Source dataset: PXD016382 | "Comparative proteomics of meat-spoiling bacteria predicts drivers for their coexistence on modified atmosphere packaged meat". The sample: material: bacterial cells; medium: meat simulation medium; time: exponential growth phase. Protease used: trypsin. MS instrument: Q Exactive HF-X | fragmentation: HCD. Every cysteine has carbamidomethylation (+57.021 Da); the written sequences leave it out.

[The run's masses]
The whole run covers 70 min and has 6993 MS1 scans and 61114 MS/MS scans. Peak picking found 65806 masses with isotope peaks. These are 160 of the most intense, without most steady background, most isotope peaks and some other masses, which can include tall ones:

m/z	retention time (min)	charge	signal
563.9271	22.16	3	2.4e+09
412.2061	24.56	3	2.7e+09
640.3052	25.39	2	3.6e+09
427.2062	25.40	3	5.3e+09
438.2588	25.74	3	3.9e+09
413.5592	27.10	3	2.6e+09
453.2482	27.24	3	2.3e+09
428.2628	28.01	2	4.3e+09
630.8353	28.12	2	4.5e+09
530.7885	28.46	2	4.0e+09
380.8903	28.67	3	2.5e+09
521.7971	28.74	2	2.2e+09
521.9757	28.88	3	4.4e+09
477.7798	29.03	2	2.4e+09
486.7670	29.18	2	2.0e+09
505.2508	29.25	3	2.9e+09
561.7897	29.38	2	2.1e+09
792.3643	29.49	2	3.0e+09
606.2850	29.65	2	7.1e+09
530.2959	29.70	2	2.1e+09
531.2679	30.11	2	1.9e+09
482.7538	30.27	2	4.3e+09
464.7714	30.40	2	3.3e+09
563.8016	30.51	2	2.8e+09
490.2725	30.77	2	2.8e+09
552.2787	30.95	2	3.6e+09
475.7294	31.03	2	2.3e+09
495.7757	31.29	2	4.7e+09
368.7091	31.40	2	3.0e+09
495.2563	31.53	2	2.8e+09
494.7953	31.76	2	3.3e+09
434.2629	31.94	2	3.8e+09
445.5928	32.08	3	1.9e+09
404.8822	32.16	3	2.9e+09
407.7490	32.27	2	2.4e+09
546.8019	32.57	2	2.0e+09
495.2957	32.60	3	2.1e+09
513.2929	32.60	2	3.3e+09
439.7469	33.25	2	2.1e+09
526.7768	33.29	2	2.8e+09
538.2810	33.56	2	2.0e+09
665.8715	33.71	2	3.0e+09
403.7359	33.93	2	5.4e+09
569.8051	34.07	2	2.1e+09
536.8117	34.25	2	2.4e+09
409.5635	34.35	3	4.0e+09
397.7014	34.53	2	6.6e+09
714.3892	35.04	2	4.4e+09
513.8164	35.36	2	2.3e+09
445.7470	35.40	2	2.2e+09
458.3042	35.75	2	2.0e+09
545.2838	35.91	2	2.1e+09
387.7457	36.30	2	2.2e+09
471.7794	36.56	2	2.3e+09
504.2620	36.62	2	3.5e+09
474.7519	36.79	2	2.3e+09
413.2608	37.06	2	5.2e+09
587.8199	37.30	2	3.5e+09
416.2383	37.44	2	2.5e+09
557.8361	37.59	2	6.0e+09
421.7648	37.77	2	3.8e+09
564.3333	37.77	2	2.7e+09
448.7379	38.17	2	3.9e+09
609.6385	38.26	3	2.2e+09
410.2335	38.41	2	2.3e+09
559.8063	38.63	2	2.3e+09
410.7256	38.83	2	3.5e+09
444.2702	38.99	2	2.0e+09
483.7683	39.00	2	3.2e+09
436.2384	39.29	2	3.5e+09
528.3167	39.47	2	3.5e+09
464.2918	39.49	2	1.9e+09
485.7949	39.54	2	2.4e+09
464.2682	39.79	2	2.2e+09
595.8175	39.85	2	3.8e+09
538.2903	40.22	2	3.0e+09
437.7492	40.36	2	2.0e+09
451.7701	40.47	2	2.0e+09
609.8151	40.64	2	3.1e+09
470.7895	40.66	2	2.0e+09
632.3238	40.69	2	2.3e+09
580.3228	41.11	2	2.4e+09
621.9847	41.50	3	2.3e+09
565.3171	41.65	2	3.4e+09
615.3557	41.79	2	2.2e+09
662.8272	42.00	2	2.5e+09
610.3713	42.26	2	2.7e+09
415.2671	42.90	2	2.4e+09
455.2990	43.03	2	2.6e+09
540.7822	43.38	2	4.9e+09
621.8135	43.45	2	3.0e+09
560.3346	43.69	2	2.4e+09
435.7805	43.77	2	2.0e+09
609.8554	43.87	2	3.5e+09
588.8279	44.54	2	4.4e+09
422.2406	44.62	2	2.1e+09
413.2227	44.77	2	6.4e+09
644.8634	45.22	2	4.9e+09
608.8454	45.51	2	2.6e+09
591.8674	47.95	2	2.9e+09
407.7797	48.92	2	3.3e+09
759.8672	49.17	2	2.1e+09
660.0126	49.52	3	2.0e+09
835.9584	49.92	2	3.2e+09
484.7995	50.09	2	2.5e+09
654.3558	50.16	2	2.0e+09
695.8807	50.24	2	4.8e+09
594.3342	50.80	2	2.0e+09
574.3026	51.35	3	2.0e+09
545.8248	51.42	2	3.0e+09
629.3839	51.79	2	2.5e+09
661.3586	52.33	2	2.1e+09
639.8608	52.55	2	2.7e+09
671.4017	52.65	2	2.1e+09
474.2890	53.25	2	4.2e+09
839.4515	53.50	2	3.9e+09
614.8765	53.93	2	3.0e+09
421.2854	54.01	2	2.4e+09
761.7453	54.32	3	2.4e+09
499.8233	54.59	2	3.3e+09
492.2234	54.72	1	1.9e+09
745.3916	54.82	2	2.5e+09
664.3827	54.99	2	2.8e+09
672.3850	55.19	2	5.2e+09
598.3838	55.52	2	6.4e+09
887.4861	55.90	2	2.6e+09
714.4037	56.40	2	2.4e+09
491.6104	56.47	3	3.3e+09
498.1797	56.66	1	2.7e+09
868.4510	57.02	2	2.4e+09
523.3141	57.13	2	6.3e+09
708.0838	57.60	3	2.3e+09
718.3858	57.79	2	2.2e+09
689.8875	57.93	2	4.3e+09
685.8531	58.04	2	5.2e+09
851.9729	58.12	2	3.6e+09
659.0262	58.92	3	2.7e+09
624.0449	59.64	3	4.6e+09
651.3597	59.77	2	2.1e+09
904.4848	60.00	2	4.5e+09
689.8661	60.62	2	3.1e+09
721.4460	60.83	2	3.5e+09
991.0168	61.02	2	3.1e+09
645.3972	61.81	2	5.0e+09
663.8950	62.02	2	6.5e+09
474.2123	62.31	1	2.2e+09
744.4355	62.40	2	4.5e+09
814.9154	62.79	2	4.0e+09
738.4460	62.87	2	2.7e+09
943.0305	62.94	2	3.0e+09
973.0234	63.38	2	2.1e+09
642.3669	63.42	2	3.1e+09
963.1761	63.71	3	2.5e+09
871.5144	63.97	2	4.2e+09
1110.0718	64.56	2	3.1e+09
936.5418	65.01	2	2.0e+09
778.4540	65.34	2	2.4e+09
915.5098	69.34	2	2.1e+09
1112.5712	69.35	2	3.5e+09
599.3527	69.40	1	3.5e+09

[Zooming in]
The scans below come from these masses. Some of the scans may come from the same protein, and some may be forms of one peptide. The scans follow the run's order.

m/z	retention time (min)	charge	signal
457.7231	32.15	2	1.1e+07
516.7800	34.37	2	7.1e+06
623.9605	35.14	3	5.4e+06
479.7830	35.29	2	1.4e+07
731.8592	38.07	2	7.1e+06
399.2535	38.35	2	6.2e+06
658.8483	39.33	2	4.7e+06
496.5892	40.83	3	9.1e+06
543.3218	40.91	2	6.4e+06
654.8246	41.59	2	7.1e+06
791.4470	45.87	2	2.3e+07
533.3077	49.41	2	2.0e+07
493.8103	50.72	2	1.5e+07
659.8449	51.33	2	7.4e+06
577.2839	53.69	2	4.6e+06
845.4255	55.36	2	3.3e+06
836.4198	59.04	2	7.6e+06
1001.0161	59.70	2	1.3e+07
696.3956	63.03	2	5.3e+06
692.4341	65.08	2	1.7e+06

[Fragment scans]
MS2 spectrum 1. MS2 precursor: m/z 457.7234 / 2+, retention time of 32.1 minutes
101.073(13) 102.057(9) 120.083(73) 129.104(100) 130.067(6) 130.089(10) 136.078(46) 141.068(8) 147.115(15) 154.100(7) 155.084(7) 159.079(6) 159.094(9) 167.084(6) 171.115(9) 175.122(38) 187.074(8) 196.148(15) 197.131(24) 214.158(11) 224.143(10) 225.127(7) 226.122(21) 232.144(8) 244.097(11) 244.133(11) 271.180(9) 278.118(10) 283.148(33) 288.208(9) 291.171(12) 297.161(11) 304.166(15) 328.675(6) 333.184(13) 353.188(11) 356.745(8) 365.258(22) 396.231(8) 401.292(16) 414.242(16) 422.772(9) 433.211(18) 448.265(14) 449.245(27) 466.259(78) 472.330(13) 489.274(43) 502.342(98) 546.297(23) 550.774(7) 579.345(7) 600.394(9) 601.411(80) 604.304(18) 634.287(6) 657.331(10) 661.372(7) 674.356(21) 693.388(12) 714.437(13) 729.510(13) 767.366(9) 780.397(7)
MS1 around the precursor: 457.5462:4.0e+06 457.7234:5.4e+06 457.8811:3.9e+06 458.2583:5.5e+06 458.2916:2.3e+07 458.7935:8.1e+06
Putative IDs:
1. FYDPTSGK (prob. 0.99)
Annotated peaks:
ion	m/z
imm. F	120.083
y1-H2O	129.104
y1-NH3	130.089
imm. Y	136.078
y1	147.115
a2	283.148
y3	291.171
y5	489.274
y6	604.304
y7	767.366
Looks chimeric with: QANGAALIR, charge 2, m/z 457.27; its peaks: y1 175.122, y2 288.208, y3 401.292, y4 472.330, y6 600.394, y7 714.437

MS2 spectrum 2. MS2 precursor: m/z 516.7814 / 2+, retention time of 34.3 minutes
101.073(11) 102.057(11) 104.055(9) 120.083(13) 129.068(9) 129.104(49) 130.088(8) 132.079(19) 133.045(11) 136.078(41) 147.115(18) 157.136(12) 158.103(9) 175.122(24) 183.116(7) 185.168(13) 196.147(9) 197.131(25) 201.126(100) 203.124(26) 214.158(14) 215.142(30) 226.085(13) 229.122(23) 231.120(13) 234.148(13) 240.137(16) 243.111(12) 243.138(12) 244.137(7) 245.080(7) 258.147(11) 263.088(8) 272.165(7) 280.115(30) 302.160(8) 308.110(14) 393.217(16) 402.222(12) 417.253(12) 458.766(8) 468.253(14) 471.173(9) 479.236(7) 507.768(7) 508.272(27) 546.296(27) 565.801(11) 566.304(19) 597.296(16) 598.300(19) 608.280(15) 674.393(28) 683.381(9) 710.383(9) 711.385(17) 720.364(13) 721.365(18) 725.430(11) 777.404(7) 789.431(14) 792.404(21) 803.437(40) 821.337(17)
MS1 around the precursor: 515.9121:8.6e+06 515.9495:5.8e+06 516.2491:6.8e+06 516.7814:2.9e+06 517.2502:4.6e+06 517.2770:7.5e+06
Putative IDs:
1. DIEKELER selected as M+1 (prob. 0.99)
Annotated peaks:
ion	m/z
imm. E	102.057
y1	175.122
a2	201.126
b2	229.122
y6-H2O++	393.217
y6++	402.222
y3	417.253
y7++	458.766
b4-H2O	468.253
precursor-NH3++	507.768
precursor-NH3++ M+1	508.272
y4	546.296
b5-H2O	597.296
b5-H2O M+1	598.300
y5	674.393
b6-H2O	710.383
b6-H2O M+1	711.385
y6	803.437

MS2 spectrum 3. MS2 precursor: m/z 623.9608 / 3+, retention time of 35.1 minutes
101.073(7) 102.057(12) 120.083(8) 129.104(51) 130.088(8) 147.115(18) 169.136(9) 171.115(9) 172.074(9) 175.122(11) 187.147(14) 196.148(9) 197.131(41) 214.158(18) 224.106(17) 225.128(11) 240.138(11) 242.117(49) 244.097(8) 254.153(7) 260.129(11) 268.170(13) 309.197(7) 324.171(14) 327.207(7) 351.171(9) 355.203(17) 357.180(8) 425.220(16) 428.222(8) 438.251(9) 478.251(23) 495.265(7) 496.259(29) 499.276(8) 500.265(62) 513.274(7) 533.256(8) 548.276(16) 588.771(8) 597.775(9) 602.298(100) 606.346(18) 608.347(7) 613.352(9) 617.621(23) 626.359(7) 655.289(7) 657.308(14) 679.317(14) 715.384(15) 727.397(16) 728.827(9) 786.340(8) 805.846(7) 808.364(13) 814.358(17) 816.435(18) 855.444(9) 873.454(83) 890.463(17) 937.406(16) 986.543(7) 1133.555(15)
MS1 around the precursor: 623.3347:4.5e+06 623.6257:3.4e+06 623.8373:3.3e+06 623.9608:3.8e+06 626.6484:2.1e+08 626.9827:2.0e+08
Putative IDs:
1. QLGNFDEKEEMTNGEK selected as M+1 (prob. 0.99)
Annotated peaks:
ion	m/z
a1	101.073
imm. E	102.057
imm. F	120.083
y1-H2O	129.104
y1-NH3	130.088
y1	147.115
a2	214.158
b2-NH3	225.128
y9++	533.256
y5	548.276
y10-H2O++	588.771
y10++	597.775
precursor-H2O+++	617.621
y11++	655.289
b6-H2O	657.308
y6	679.317
y12++	728.827
y14-NH3++	805.846
y7	808.364
y14++	814.358
y8	937.406

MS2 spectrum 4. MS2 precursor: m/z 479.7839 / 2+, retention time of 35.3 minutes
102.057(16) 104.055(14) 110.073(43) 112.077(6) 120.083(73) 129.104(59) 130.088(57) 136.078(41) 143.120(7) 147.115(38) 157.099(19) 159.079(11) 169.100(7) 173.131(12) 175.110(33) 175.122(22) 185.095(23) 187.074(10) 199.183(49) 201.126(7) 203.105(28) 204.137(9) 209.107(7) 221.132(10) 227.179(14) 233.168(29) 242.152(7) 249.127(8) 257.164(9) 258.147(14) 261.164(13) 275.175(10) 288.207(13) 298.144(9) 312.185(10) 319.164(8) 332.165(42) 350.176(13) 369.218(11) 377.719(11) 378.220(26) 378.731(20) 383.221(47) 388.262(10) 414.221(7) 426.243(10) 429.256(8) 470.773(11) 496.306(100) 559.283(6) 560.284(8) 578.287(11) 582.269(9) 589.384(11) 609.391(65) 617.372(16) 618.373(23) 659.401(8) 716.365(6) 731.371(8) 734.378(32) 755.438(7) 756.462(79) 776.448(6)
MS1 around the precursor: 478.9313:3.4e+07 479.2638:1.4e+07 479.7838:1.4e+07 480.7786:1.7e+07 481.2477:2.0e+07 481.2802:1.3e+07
Putative IDs:
1. TTFIIAHR (prob. 0.99)
Annotated peaks:
ion	m/z
imm. H	110.073
imm. F	120.083
a2	175.110
y1	175.122
b2-H2O	185.095
int II-CO	199.183
b2	203.105
int AH	209.107
int TF-CO	221.132
int II	227.179
int FI-CO	233.168
int TF	249.127
int FI	261.164
y2	312.185
b3-H2O	332.165
b3	350.176
y6++	378.731
y3	383.221
y7++	429.256
precursor-H2O++	470.773
y4	496.306
y5	609.391
y6	756.462

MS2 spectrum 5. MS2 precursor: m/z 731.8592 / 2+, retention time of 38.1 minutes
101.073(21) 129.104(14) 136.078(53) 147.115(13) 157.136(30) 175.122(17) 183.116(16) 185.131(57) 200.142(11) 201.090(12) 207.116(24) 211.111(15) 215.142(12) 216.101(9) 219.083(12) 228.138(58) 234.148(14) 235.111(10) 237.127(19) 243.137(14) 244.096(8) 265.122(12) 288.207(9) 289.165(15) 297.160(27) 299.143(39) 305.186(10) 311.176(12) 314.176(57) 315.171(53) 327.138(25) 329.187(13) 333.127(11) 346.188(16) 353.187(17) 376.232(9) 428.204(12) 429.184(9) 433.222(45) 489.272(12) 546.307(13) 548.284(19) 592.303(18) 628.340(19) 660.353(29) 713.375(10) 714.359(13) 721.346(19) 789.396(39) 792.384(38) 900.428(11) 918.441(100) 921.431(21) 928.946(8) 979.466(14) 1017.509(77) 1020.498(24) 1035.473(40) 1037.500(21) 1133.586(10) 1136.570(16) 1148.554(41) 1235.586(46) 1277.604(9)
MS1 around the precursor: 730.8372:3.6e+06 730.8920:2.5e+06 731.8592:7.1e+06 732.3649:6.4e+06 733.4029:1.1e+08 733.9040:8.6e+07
Putative IDs:
1. LNSMVEENISGNR (prob. 0.99)
Annotated peaks:
ion	m/z
y1	175.122
a2	200.142
b2-NH3	211.111
int EN-CO	216.101
int SM	219.083
b2	228.138
int EN	244.096
y2	289.165
b3-H2O	297.160
b3	315.171
int NSM	333.127
y3	346.188
b4-H2O	428.204
b4-NH3	429.184
y4	433.222
y5	546.307
y6	660.353
y7	789.396
y8-H2O	900.428
y8	918.441
y9	1017.509
y10	1148.554
y11	1235.586
Looks chimeric with: LAELNEAESEAASK, charge 2, m/z 731.37; its peaks: y1 147.115, b2 185.131, y2 234.148, y3 305.186, b3 314.176, y6 592.303, y7 721.346, y8 792.384, y9 921.431, y10 1035.473, y12 1277.604

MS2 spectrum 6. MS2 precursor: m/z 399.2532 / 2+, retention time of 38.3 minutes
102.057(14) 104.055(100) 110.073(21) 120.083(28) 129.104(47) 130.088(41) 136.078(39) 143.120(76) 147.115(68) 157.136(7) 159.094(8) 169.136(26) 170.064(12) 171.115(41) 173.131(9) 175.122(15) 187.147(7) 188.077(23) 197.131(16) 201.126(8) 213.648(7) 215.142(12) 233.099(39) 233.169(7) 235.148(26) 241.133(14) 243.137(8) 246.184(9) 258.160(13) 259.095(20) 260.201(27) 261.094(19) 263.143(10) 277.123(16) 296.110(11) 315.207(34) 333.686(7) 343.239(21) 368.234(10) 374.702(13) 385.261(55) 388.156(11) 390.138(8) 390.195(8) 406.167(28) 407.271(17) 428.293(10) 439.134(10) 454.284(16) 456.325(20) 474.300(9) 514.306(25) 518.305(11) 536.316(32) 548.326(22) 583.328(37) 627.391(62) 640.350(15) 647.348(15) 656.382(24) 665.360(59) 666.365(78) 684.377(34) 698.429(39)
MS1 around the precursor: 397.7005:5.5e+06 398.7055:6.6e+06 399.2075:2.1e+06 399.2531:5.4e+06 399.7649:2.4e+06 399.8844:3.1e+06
Putative IDs: none found

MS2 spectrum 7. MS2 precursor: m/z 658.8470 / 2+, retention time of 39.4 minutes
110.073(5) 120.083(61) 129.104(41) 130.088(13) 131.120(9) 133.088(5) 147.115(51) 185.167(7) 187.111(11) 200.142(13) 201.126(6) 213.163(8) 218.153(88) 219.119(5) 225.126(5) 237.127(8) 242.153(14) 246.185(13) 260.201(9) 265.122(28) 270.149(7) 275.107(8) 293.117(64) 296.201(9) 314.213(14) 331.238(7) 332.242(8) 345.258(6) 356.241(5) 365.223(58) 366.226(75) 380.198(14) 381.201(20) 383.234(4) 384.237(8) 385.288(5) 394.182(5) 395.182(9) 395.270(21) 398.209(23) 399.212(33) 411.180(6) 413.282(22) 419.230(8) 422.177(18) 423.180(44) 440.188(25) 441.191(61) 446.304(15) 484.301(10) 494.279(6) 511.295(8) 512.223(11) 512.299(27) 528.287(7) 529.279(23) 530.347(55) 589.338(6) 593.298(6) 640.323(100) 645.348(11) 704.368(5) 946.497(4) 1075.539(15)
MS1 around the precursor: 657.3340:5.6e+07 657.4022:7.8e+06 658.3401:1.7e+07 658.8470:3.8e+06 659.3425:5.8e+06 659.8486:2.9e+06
Putative IDs:
1. IQEELDGITGNK (prob. 0.90)
Annotated peaks:
ion	m/z
y1-H2O	129.104
y1-NH3	130.088
y1	147.115
b2-NH3	225.126
b2	242.153
y4	419.230
y6	589.338
y11-H2O++	593.298
y7	704.368
y9	946.497
y10	1075.539

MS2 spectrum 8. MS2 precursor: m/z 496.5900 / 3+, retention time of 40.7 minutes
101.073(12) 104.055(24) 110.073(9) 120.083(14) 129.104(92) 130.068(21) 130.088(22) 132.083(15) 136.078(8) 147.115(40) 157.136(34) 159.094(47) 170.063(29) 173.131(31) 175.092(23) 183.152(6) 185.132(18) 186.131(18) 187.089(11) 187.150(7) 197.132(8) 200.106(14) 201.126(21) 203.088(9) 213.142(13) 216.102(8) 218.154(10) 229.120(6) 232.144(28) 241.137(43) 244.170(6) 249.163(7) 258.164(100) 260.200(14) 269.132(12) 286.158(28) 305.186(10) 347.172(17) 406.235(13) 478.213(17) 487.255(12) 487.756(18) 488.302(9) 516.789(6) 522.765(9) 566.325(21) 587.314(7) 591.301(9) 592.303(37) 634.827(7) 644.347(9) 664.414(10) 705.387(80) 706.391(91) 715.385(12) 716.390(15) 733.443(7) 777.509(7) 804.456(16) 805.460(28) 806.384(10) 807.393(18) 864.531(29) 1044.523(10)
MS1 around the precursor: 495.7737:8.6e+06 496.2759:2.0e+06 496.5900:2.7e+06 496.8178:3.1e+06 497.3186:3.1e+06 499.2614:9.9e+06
Putative IDs:
1. MAQIADANHFIEK (prob. 0.90)
Annotated peaks:
ion	m/z
imm. M	104.055
imm. H	110.073
imm. F	120.083
y2-NH3++	130.068
y1-NH3	130.088
y1	147.115
a2	175.092
b2	203.088
y9++	522.765
y11-NH3++	634.827
y9	1044.523

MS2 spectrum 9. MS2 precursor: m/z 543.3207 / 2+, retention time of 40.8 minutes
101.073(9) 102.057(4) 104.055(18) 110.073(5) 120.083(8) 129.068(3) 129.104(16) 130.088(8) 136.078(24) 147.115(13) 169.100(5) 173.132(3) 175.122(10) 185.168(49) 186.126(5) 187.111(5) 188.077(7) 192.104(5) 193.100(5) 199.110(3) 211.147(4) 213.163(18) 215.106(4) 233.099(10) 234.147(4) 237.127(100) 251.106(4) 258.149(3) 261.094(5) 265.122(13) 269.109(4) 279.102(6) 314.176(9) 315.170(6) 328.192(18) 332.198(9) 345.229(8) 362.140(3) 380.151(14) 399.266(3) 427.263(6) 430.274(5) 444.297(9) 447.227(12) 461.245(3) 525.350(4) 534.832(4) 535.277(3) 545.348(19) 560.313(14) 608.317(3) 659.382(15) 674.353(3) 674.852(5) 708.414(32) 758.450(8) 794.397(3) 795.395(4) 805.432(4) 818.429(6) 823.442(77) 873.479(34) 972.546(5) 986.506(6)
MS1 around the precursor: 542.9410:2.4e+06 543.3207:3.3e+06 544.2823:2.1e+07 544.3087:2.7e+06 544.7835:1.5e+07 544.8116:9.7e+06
Putative IDs:
1. IVDVVIDQGK (prob. 0.99)
Annotated peaks:
ion	m/z
imm. Q	101.073
y1-H2O	129.104
y1-NH3	130.088
y1	147.115
a2	185.168
y2-H2O	186.126
y2-NH3	187.111
b2	213.163
int VDV	314.176
y3-NH3	315.170
b3	328.192
y3	332.198
a4	399.266
b4	427.263
y4	447.227
y5	560.313
y6	659.382
y7	758.450
y8	873.479
y9	972.546
Looks chimeric with: TYDYTVGIR, charge 2, m/z 544.28; its peaks: y1 175.122, b2 265.122, y3 345.229, b3 380.151, y4 444.297, y5 545.348, y6 708.414, y7 823.442, y8 986.506

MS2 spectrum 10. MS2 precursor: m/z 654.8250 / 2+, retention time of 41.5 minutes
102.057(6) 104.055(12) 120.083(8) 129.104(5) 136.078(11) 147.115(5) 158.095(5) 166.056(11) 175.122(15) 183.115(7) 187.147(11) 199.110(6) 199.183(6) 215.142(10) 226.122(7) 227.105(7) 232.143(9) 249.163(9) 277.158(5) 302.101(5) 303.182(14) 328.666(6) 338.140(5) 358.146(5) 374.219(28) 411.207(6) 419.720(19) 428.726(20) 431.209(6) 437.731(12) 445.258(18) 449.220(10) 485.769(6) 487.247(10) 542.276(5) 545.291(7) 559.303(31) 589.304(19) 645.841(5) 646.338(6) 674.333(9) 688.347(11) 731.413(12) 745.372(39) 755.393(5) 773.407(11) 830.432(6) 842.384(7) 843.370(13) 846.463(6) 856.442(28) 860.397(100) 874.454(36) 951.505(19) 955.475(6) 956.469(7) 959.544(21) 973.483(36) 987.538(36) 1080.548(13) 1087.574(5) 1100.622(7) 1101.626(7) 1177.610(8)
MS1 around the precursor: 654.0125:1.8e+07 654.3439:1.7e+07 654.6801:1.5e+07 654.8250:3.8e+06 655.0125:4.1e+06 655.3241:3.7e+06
Putative IDs:
1. MPEGYGTIVGER (prob. 0.90)
Annotated peaks:
ion	m/z
imm. E	102.057
imm. M	104.055
imm. Y	136.078
y1-NH3	158.095
y1	175.122
b3	358.146
y11++	589.304
y7	731.413
y9	951.505
y10	1080.548
y11	1177.610

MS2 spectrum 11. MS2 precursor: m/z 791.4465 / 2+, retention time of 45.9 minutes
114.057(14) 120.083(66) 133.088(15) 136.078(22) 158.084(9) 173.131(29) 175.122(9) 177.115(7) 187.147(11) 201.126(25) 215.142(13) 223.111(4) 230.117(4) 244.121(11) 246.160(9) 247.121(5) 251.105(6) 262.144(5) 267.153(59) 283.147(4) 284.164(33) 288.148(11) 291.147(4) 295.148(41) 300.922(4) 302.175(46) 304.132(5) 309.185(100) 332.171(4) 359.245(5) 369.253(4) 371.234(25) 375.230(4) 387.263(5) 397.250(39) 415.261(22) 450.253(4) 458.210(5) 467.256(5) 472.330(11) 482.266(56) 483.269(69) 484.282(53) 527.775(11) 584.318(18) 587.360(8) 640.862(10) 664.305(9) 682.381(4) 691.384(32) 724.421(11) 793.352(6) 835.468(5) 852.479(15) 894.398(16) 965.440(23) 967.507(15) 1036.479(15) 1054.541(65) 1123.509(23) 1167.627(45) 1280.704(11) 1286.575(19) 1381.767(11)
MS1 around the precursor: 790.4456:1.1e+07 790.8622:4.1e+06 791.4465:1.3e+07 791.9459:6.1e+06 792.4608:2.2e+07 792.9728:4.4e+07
Putative IDs:
1. SITIISDQHDLIAR (prob. 0.99)
Annotated peaks:
ion	m/z
a2	173.131
y1	175.122
b2	201.126
y2	246.160
b3-H2O	284.164
b3	302.175
y3	359.245
a4	387.263
b4-H2O	397.250
b4	415.261
y4	472.330
y9++	527.775
y10++	584.318
y5	587.360
y11++	640.862
y12-H2O++	682.381
y12++	691.384
y6	724.421
y7	852.479
y8	967.507
y9	1054.541
y10	1167.627
y11	1280.704
y12	1381.767
Looks chimeric with: FFYSAATECELDK, charge 2, m/z 790.86; its peaks: y2 262.144, b2 295.148, y3 375.230, b3 458.210, y5 664.305, y6 793.352, y7 894.398, y8 965.440, y9 1036.479, y10 1123.509, y11 1286.575

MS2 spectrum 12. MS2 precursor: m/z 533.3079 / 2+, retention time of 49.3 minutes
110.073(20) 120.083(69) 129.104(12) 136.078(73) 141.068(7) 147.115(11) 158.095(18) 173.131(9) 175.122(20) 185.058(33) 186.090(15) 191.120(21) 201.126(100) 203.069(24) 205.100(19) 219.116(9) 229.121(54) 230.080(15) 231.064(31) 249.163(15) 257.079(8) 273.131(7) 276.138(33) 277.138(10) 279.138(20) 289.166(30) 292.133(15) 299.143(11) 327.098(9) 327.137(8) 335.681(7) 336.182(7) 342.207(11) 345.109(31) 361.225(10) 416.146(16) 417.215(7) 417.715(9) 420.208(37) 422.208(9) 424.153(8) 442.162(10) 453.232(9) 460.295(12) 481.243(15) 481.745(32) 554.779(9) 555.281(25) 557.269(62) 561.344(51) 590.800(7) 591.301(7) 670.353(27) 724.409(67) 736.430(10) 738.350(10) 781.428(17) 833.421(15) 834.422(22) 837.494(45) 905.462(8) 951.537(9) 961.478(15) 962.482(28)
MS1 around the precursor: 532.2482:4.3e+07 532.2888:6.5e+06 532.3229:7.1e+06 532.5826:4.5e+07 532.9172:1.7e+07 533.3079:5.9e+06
Putative IDs:
1. DILYTVVSR (prob. 0.70)
2. DLLYTAITR (prob. 0.25)
Another sequence also explains some of the peaks.
Annotated peaks (top candidate):
ion	m/z
imm. Y	136.078
y1-NH3	158.095
y1	175.122
a2	201.126
b2	229.121
b3	342.207
y3	361.225
y4	460.295
y5	561.344
y6	724.409
y7	837.494

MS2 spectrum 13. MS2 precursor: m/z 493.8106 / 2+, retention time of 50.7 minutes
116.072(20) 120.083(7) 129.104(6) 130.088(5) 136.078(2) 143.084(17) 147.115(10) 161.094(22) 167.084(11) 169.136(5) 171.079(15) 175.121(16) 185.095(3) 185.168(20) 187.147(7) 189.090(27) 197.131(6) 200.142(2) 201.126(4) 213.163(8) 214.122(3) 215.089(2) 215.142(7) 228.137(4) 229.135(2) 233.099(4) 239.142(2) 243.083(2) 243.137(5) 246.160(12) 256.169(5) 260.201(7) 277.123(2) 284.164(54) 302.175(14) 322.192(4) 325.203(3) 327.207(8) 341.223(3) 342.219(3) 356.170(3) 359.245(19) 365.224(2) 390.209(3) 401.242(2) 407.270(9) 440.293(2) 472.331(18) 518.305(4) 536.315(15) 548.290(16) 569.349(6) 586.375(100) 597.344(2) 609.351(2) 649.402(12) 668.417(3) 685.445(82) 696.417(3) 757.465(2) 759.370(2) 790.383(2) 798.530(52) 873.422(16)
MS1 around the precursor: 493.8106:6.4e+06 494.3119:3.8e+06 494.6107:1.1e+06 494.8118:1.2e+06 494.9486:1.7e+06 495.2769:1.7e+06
Putative IDs:
1. STLVNLIAR (prob. 0.99)
Annotated peaks:
ion	m/z
a2	161.094
b2-H2O	171.079
y1	175.121
int LV-CO	185.168
int TL-CO	187.147
b2	189.090
int TL-H2O	197.131
int NL-CO	200.142
int LV	213.163
int VN	214.122
int TL	215.142
int NL	228.137
y2-NH3	229.135
y2	246.160
b3-H2O	284.164
b3	302.175
int LVN	327.207
int NLI	341.223
y3-NH3	342.219
y3	359.245
b4	401.242
int LVNL	440.293
y4	472.331
y5-NH3	569.349
y5	586.375
y6-NH3	668.417
y6	685.445
y7	798.530

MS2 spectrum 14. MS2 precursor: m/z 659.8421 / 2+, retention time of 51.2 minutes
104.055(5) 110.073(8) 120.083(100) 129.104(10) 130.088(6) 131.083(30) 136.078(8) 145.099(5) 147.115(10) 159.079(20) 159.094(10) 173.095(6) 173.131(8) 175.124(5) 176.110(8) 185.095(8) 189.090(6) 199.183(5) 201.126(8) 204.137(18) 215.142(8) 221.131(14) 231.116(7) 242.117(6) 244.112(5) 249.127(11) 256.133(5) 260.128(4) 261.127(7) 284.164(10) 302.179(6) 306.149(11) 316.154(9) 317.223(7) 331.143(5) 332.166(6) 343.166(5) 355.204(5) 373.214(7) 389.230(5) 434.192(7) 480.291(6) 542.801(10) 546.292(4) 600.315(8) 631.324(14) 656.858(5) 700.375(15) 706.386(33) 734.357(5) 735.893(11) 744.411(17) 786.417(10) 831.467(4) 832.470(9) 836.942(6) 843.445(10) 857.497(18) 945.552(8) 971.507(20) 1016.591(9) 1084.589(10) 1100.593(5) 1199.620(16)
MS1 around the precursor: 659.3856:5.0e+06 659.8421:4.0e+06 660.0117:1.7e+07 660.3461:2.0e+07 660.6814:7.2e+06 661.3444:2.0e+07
Putative IDs:
1. MSGWLINDVQR (prob. 0.90)
Annotated peaks:
ion	m/z
imm. M	104.055
imm. W	159.094
y5	631.324
y6	744.411
y7	857.497
y9	1100.593

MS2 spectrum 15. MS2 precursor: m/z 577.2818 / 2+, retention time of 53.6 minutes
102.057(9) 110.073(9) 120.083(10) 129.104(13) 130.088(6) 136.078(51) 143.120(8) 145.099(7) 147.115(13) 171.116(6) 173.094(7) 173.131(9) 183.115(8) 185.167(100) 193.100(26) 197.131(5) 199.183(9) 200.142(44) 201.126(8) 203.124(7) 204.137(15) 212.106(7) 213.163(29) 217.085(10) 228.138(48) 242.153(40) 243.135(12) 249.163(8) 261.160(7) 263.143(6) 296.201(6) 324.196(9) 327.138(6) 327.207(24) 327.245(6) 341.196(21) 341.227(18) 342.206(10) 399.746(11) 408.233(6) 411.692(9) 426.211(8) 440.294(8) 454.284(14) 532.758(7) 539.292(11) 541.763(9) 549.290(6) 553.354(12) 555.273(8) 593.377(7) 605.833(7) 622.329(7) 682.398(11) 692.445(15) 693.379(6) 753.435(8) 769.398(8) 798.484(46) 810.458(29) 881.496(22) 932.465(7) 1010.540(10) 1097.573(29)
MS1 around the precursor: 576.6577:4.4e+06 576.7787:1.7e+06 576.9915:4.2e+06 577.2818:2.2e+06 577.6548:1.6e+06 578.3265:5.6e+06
Putative IDs:
1. GYYFDVFNK selected as M+1 (prob. 0.90)
Annotated peaks:
ion	m/z
imm. F	120.083
y1-H2O	129.104
y1-NH3	130.088
imm. Y	136.078
y1	147.115
a2	193.100
y2	261.160
y3	408.233
y5	622.329
y6	769.398
y7	932.465

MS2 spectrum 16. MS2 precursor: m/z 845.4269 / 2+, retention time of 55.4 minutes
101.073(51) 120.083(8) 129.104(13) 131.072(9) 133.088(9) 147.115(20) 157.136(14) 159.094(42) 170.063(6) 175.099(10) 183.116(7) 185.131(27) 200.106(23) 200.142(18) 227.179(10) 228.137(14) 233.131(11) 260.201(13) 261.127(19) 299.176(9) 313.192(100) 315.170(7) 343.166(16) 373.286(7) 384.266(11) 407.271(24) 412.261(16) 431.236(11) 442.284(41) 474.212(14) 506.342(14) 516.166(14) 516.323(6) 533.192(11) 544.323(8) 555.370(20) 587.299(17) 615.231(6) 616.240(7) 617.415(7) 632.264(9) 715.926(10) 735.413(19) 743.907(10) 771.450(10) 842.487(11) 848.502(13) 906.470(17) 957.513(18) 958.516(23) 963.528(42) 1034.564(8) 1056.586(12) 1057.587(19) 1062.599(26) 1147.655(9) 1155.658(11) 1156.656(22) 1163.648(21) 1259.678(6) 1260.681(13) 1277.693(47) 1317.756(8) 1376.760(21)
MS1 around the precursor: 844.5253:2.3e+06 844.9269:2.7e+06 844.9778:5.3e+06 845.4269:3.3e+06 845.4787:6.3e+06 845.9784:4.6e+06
Putative IDs: no peptide assigned

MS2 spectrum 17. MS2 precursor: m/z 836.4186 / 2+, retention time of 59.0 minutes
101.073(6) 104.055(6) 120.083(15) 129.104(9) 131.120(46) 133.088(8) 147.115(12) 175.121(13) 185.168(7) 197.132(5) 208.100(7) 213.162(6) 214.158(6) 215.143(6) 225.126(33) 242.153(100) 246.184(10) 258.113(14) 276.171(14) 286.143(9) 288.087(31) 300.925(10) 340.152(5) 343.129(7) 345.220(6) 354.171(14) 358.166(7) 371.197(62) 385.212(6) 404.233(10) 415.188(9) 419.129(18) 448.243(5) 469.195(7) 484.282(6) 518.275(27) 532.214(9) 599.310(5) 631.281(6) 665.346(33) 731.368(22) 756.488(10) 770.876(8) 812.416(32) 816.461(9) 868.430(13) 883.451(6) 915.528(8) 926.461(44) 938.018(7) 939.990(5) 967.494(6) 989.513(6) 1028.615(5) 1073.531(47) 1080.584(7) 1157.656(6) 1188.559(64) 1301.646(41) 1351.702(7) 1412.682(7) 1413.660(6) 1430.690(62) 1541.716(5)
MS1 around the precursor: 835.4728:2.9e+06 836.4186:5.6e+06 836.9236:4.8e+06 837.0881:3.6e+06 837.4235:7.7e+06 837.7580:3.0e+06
Putative IDs:
1. LQELDFNFFNQTR (prob. 0.99)
Annotated peaks:
ion	m/z
imm. Q	101.073
imm. F	120.083
y1	175.121
a2	214.158
b2-NH3	225.126
b2	242.153
int QE	258.113
y2	276.171
int ELD-H2O	340.152
b3-NH3	354.171
int ELD	358.166
b3	371.197
y3	404.233
b4	484.282
y4	518.275
b5	599.310
y5	665.346
y12-H2O++	770.876
y6	812.416
y7	926.461
y8	1073.531
y9	1188.559
y10	1301.646
y11-H2O	1412.682
y11-NH3	1413.660
y11	1430.690
y12-NH3	1541.716
Looks chimeric with: DGDMIVIDGLEGDVLVHPADSDVK, charge 3, m/z 837.09; its peaks: y1 147.115, y2 246.184, b3 288.087, b4 419.129, y4 448.243, b5 532.214, b6 631.281, y7 731.368, y8 868.430, y9 967.494, y10 1080.584, y13 1351.702

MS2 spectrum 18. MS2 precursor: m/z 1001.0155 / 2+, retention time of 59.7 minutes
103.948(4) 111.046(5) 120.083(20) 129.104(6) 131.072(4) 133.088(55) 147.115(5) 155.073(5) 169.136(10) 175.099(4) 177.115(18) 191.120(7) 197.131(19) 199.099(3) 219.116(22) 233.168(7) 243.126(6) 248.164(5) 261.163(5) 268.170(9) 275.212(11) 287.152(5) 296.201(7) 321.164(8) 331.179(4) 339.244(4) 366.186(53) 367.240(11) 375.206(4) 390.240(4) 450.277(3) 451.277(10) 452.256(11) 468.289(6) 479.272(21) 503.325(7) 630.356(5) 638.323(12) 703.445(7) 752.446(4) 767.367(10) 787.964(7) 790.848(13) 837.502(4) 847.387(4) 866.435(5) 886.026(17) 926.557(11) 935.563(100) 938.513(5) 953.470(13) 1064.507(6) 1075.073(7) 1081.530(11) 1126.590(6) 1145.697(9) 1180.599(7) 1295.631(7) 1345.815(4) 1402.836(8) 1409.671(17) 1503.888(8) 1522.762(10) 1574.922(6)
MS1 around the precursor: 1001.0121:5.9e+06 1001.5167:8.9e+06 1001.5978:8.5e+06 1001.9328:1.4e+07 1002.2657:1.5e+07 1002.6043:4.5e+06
Putative IDs:
1. AFFIINDVQSVEGEGFTK (prob. 0.99)
Annotated peaks:
ion	m/z
imm. F	120.083
y1-H2O	129.104
y1	147.115
a2	191.120
b2	219.116
y2	248.164
b3	366.186
a4	451.277
y4	452.256
b4	479.272
y6	638.323
y7	767.367
y8	866.435
y9	953.470
y10-NH3	1064.507
y10	1081.530
y11	1180.599
y12	1295.631
y13	1409.671
y14	1522.762

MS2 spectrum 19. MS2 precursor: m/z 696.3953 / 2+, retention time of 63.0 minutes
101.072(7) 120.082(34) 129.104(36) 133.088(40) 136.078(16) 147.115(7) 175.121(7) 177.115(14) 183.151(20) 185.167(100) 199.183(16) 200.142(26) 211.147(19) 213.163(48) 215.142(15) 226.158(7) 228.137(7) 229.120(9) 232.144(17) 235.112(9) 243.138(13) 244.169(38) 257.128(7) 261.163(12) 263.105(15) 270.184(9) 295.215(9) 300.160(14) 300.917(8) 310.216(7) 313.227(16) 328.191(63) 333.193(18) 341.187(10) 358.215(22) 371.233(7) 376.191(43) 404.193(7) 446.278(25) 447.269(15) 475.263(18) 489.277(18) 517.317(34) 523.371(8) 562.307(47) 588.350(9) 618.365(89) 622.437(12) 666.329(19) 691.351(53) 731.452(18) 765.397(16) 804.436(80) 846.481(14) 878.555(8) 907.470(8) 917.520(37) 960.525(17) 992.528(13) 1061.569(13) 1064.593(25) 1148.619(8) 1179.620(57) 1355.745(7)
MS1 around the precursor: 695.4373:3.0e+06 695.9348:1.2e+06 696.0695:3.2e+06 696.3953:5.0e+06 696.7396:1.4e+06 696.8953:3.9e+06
Putative IDs:
1. VLDFLLEGFNPK (prob. 0.99)
Annotated peaks:
ion	m/z
imm. F	120.082
y1-H2O	129.104
y1	147.115
a2	185.167
b2	213.163
int LE-CO	215.142
y2-H2O	226.158
int LD	229.120
int DF-CO	235.112
int LE	243.138
y2	244.169
int FL	261.163
int DF	263.105
int LEG	300.160
b3	328.191
y3-NH3	341.187
y3	358.215
int LDF	376.191
a4	447.269
b4	475.263
int LDFL	489.277
y5	562.307
b5	588.350
y6	691.351
y7	804.436
y8	917.520
y9	1064.593
b10	1148.619
y10	1179.620
Looks chimeric with: AKLPIVQQFTNDITAITGR, charge 3, m/z 696.07; its peaks: y1 175.121, b2 200.142, y2 232.144, b3 313.227, y3 333.193, y4 446.278, y5 517.317, b5 523.371, y6 618.365, b6 622.437, y7 731.452, y8 846.481, b8 878.555, y9 960.525, y10 1061.569, b12 1355.745

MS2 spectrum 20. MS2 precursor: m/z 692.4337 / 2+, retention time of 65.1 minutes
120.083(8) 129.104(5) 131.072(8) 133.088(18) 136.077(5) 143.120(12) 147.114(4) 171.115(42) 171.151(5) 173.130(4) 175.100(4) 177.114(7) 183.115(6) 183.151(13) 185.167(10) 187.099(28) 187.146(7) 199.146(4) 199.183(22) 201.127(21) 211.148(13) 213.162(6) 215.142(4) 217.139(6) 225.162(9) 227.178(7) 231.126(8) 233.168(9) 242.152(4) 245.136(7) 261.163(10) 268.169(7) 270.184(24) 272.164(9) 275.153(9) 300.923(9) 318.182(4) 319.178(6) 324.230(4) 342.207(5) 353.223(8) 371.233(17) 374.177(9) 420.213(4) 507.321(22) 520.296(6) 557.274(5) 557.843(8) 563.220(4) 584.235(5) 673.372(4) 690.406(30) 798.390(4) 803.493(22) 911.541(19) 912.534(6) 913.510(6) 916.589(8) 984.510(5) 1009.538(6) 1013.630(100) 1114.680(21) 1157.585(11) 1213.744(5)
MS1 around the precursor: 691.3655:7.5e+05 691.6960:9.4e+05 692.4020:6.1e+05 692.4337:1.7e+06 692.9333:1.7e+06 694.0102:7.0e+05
Putative IDs:
1. VAVTPIIGILTMR (prob. 0.99)
Annotated peaks:
ion	m/z
a2	143.120
b2	171.115
int VT-CO	173.130
int VT-H2O	183.115
int PI-CO	183.151
int LT-CO	187.146
int II-CO	199.183
int VT	201.127
int PI	211.148
int LT	215.142
int II	227.178
b3	270.184
int AVT	272.164
int PII	324.230
b4-H2O	353.223
b4	371.233
y9++	507.321
y4	520.296
y10++	557.843
y6-NH3	673.372
y6	690.406
y7	803.493
y9	1013.630
y10	1114.680
y11	1213.744

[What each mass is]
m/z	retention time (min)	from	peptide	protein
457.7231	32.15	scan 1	FYDPTSGK	Multidrug ABC transporter ATP-binding protein (A0A7Z8D089)
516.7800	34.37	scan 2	DIEKELER selected as M+1	YitT family protein (A0A2R8A271)
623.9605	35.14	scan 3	QLGNFDEKEEMTNGEK selected as M+1	Multidrug ABC transporter ATP-binding protein (A0A7Z8D089)
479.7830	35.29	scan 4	TTFIIAHR	Multidrug ABC transporter ATP-binding protein (A0A7Z8D089)
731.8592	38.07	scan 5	LNSMVEENISGNR	Multidrug ABC transporter ATP-binding protein (A0A7Z8D089)
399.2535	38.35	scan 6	unlabelled	-
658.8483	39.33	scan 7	IQEELDGITGNK	Multidrug ABC transporter ATP-binding protein (A0A7Z8D089)
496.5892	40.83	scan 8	MAQIADANHFIEK	Multidrug ABC transporter ATP-binding protein (A0A7Z8D089)
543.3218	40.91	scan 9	IVDVVIDQGK	Multidrug ABC transporter ATP-binding protein (A0A7Z8D089)
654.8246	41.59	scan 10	MPEGYGTIVGER	Multidrug ABC transporter ATP-binding protein (A0A7Z8D089)
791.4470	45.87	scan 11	SITIISDQHDLIAR	YitT family protein (A0A2R8A271)
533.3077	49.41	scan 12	DILYTVVSR (uncertain)	YitT family protein (A0A2R8A271), if the peptide is right
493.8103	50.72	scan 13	STLVNLIAR	Multidrug ABC transporter ATP-binding protein (A0A7Z8D089)
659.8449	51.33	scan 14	MSGWLINDVQR	Multidrug ABC transporter ATP-binding protein (A0A7Z8D089)
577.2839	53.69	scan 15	GYYFDVFNK selected as M+1	Multidrug ABC transporter ATP-binding protein (A0A7Z8D089)
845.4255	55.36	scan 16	unlabelled	-
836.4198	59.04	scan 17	LQELDFNFFNQTR	Multidrug ABC transporter ATP-binding protein (A0A7Z8D089)
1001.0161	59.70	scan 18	AFFIINDVQSVEGEGFTK	YitT family protein (A0A2R8A271)
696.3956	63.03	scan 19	VLDFLLEGFNPK	YitT family protein (A0A2R8A271)
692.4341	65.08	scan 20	VAVTPIIGILTMR	Multidrug ABC transporter ATP-binding protein (A0A7Z8D089)

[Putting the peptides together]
- Scans 1, 3, 4, 5, 7, 8, 9, 10, 13, 14, 15, 17 and 20: 13 peptides of Multidrug ABC transporter ATP-binding protein (CKN69_03995, A0A7Z8D089). These scans cover residues 42-51, 99-111, 163-175, 194-206, 291-301, 376-392, 445-469, 511-530 and 562-586 of its 586 residues.
- Scans 2, 11, 18 and 19: 4 peptides of YitT family protein (CKN69_12715, A0A2R8A271). These scans cover residues 183-194, 196-217 and 259-276 of its 281 residues. Scan 12 may belong here too.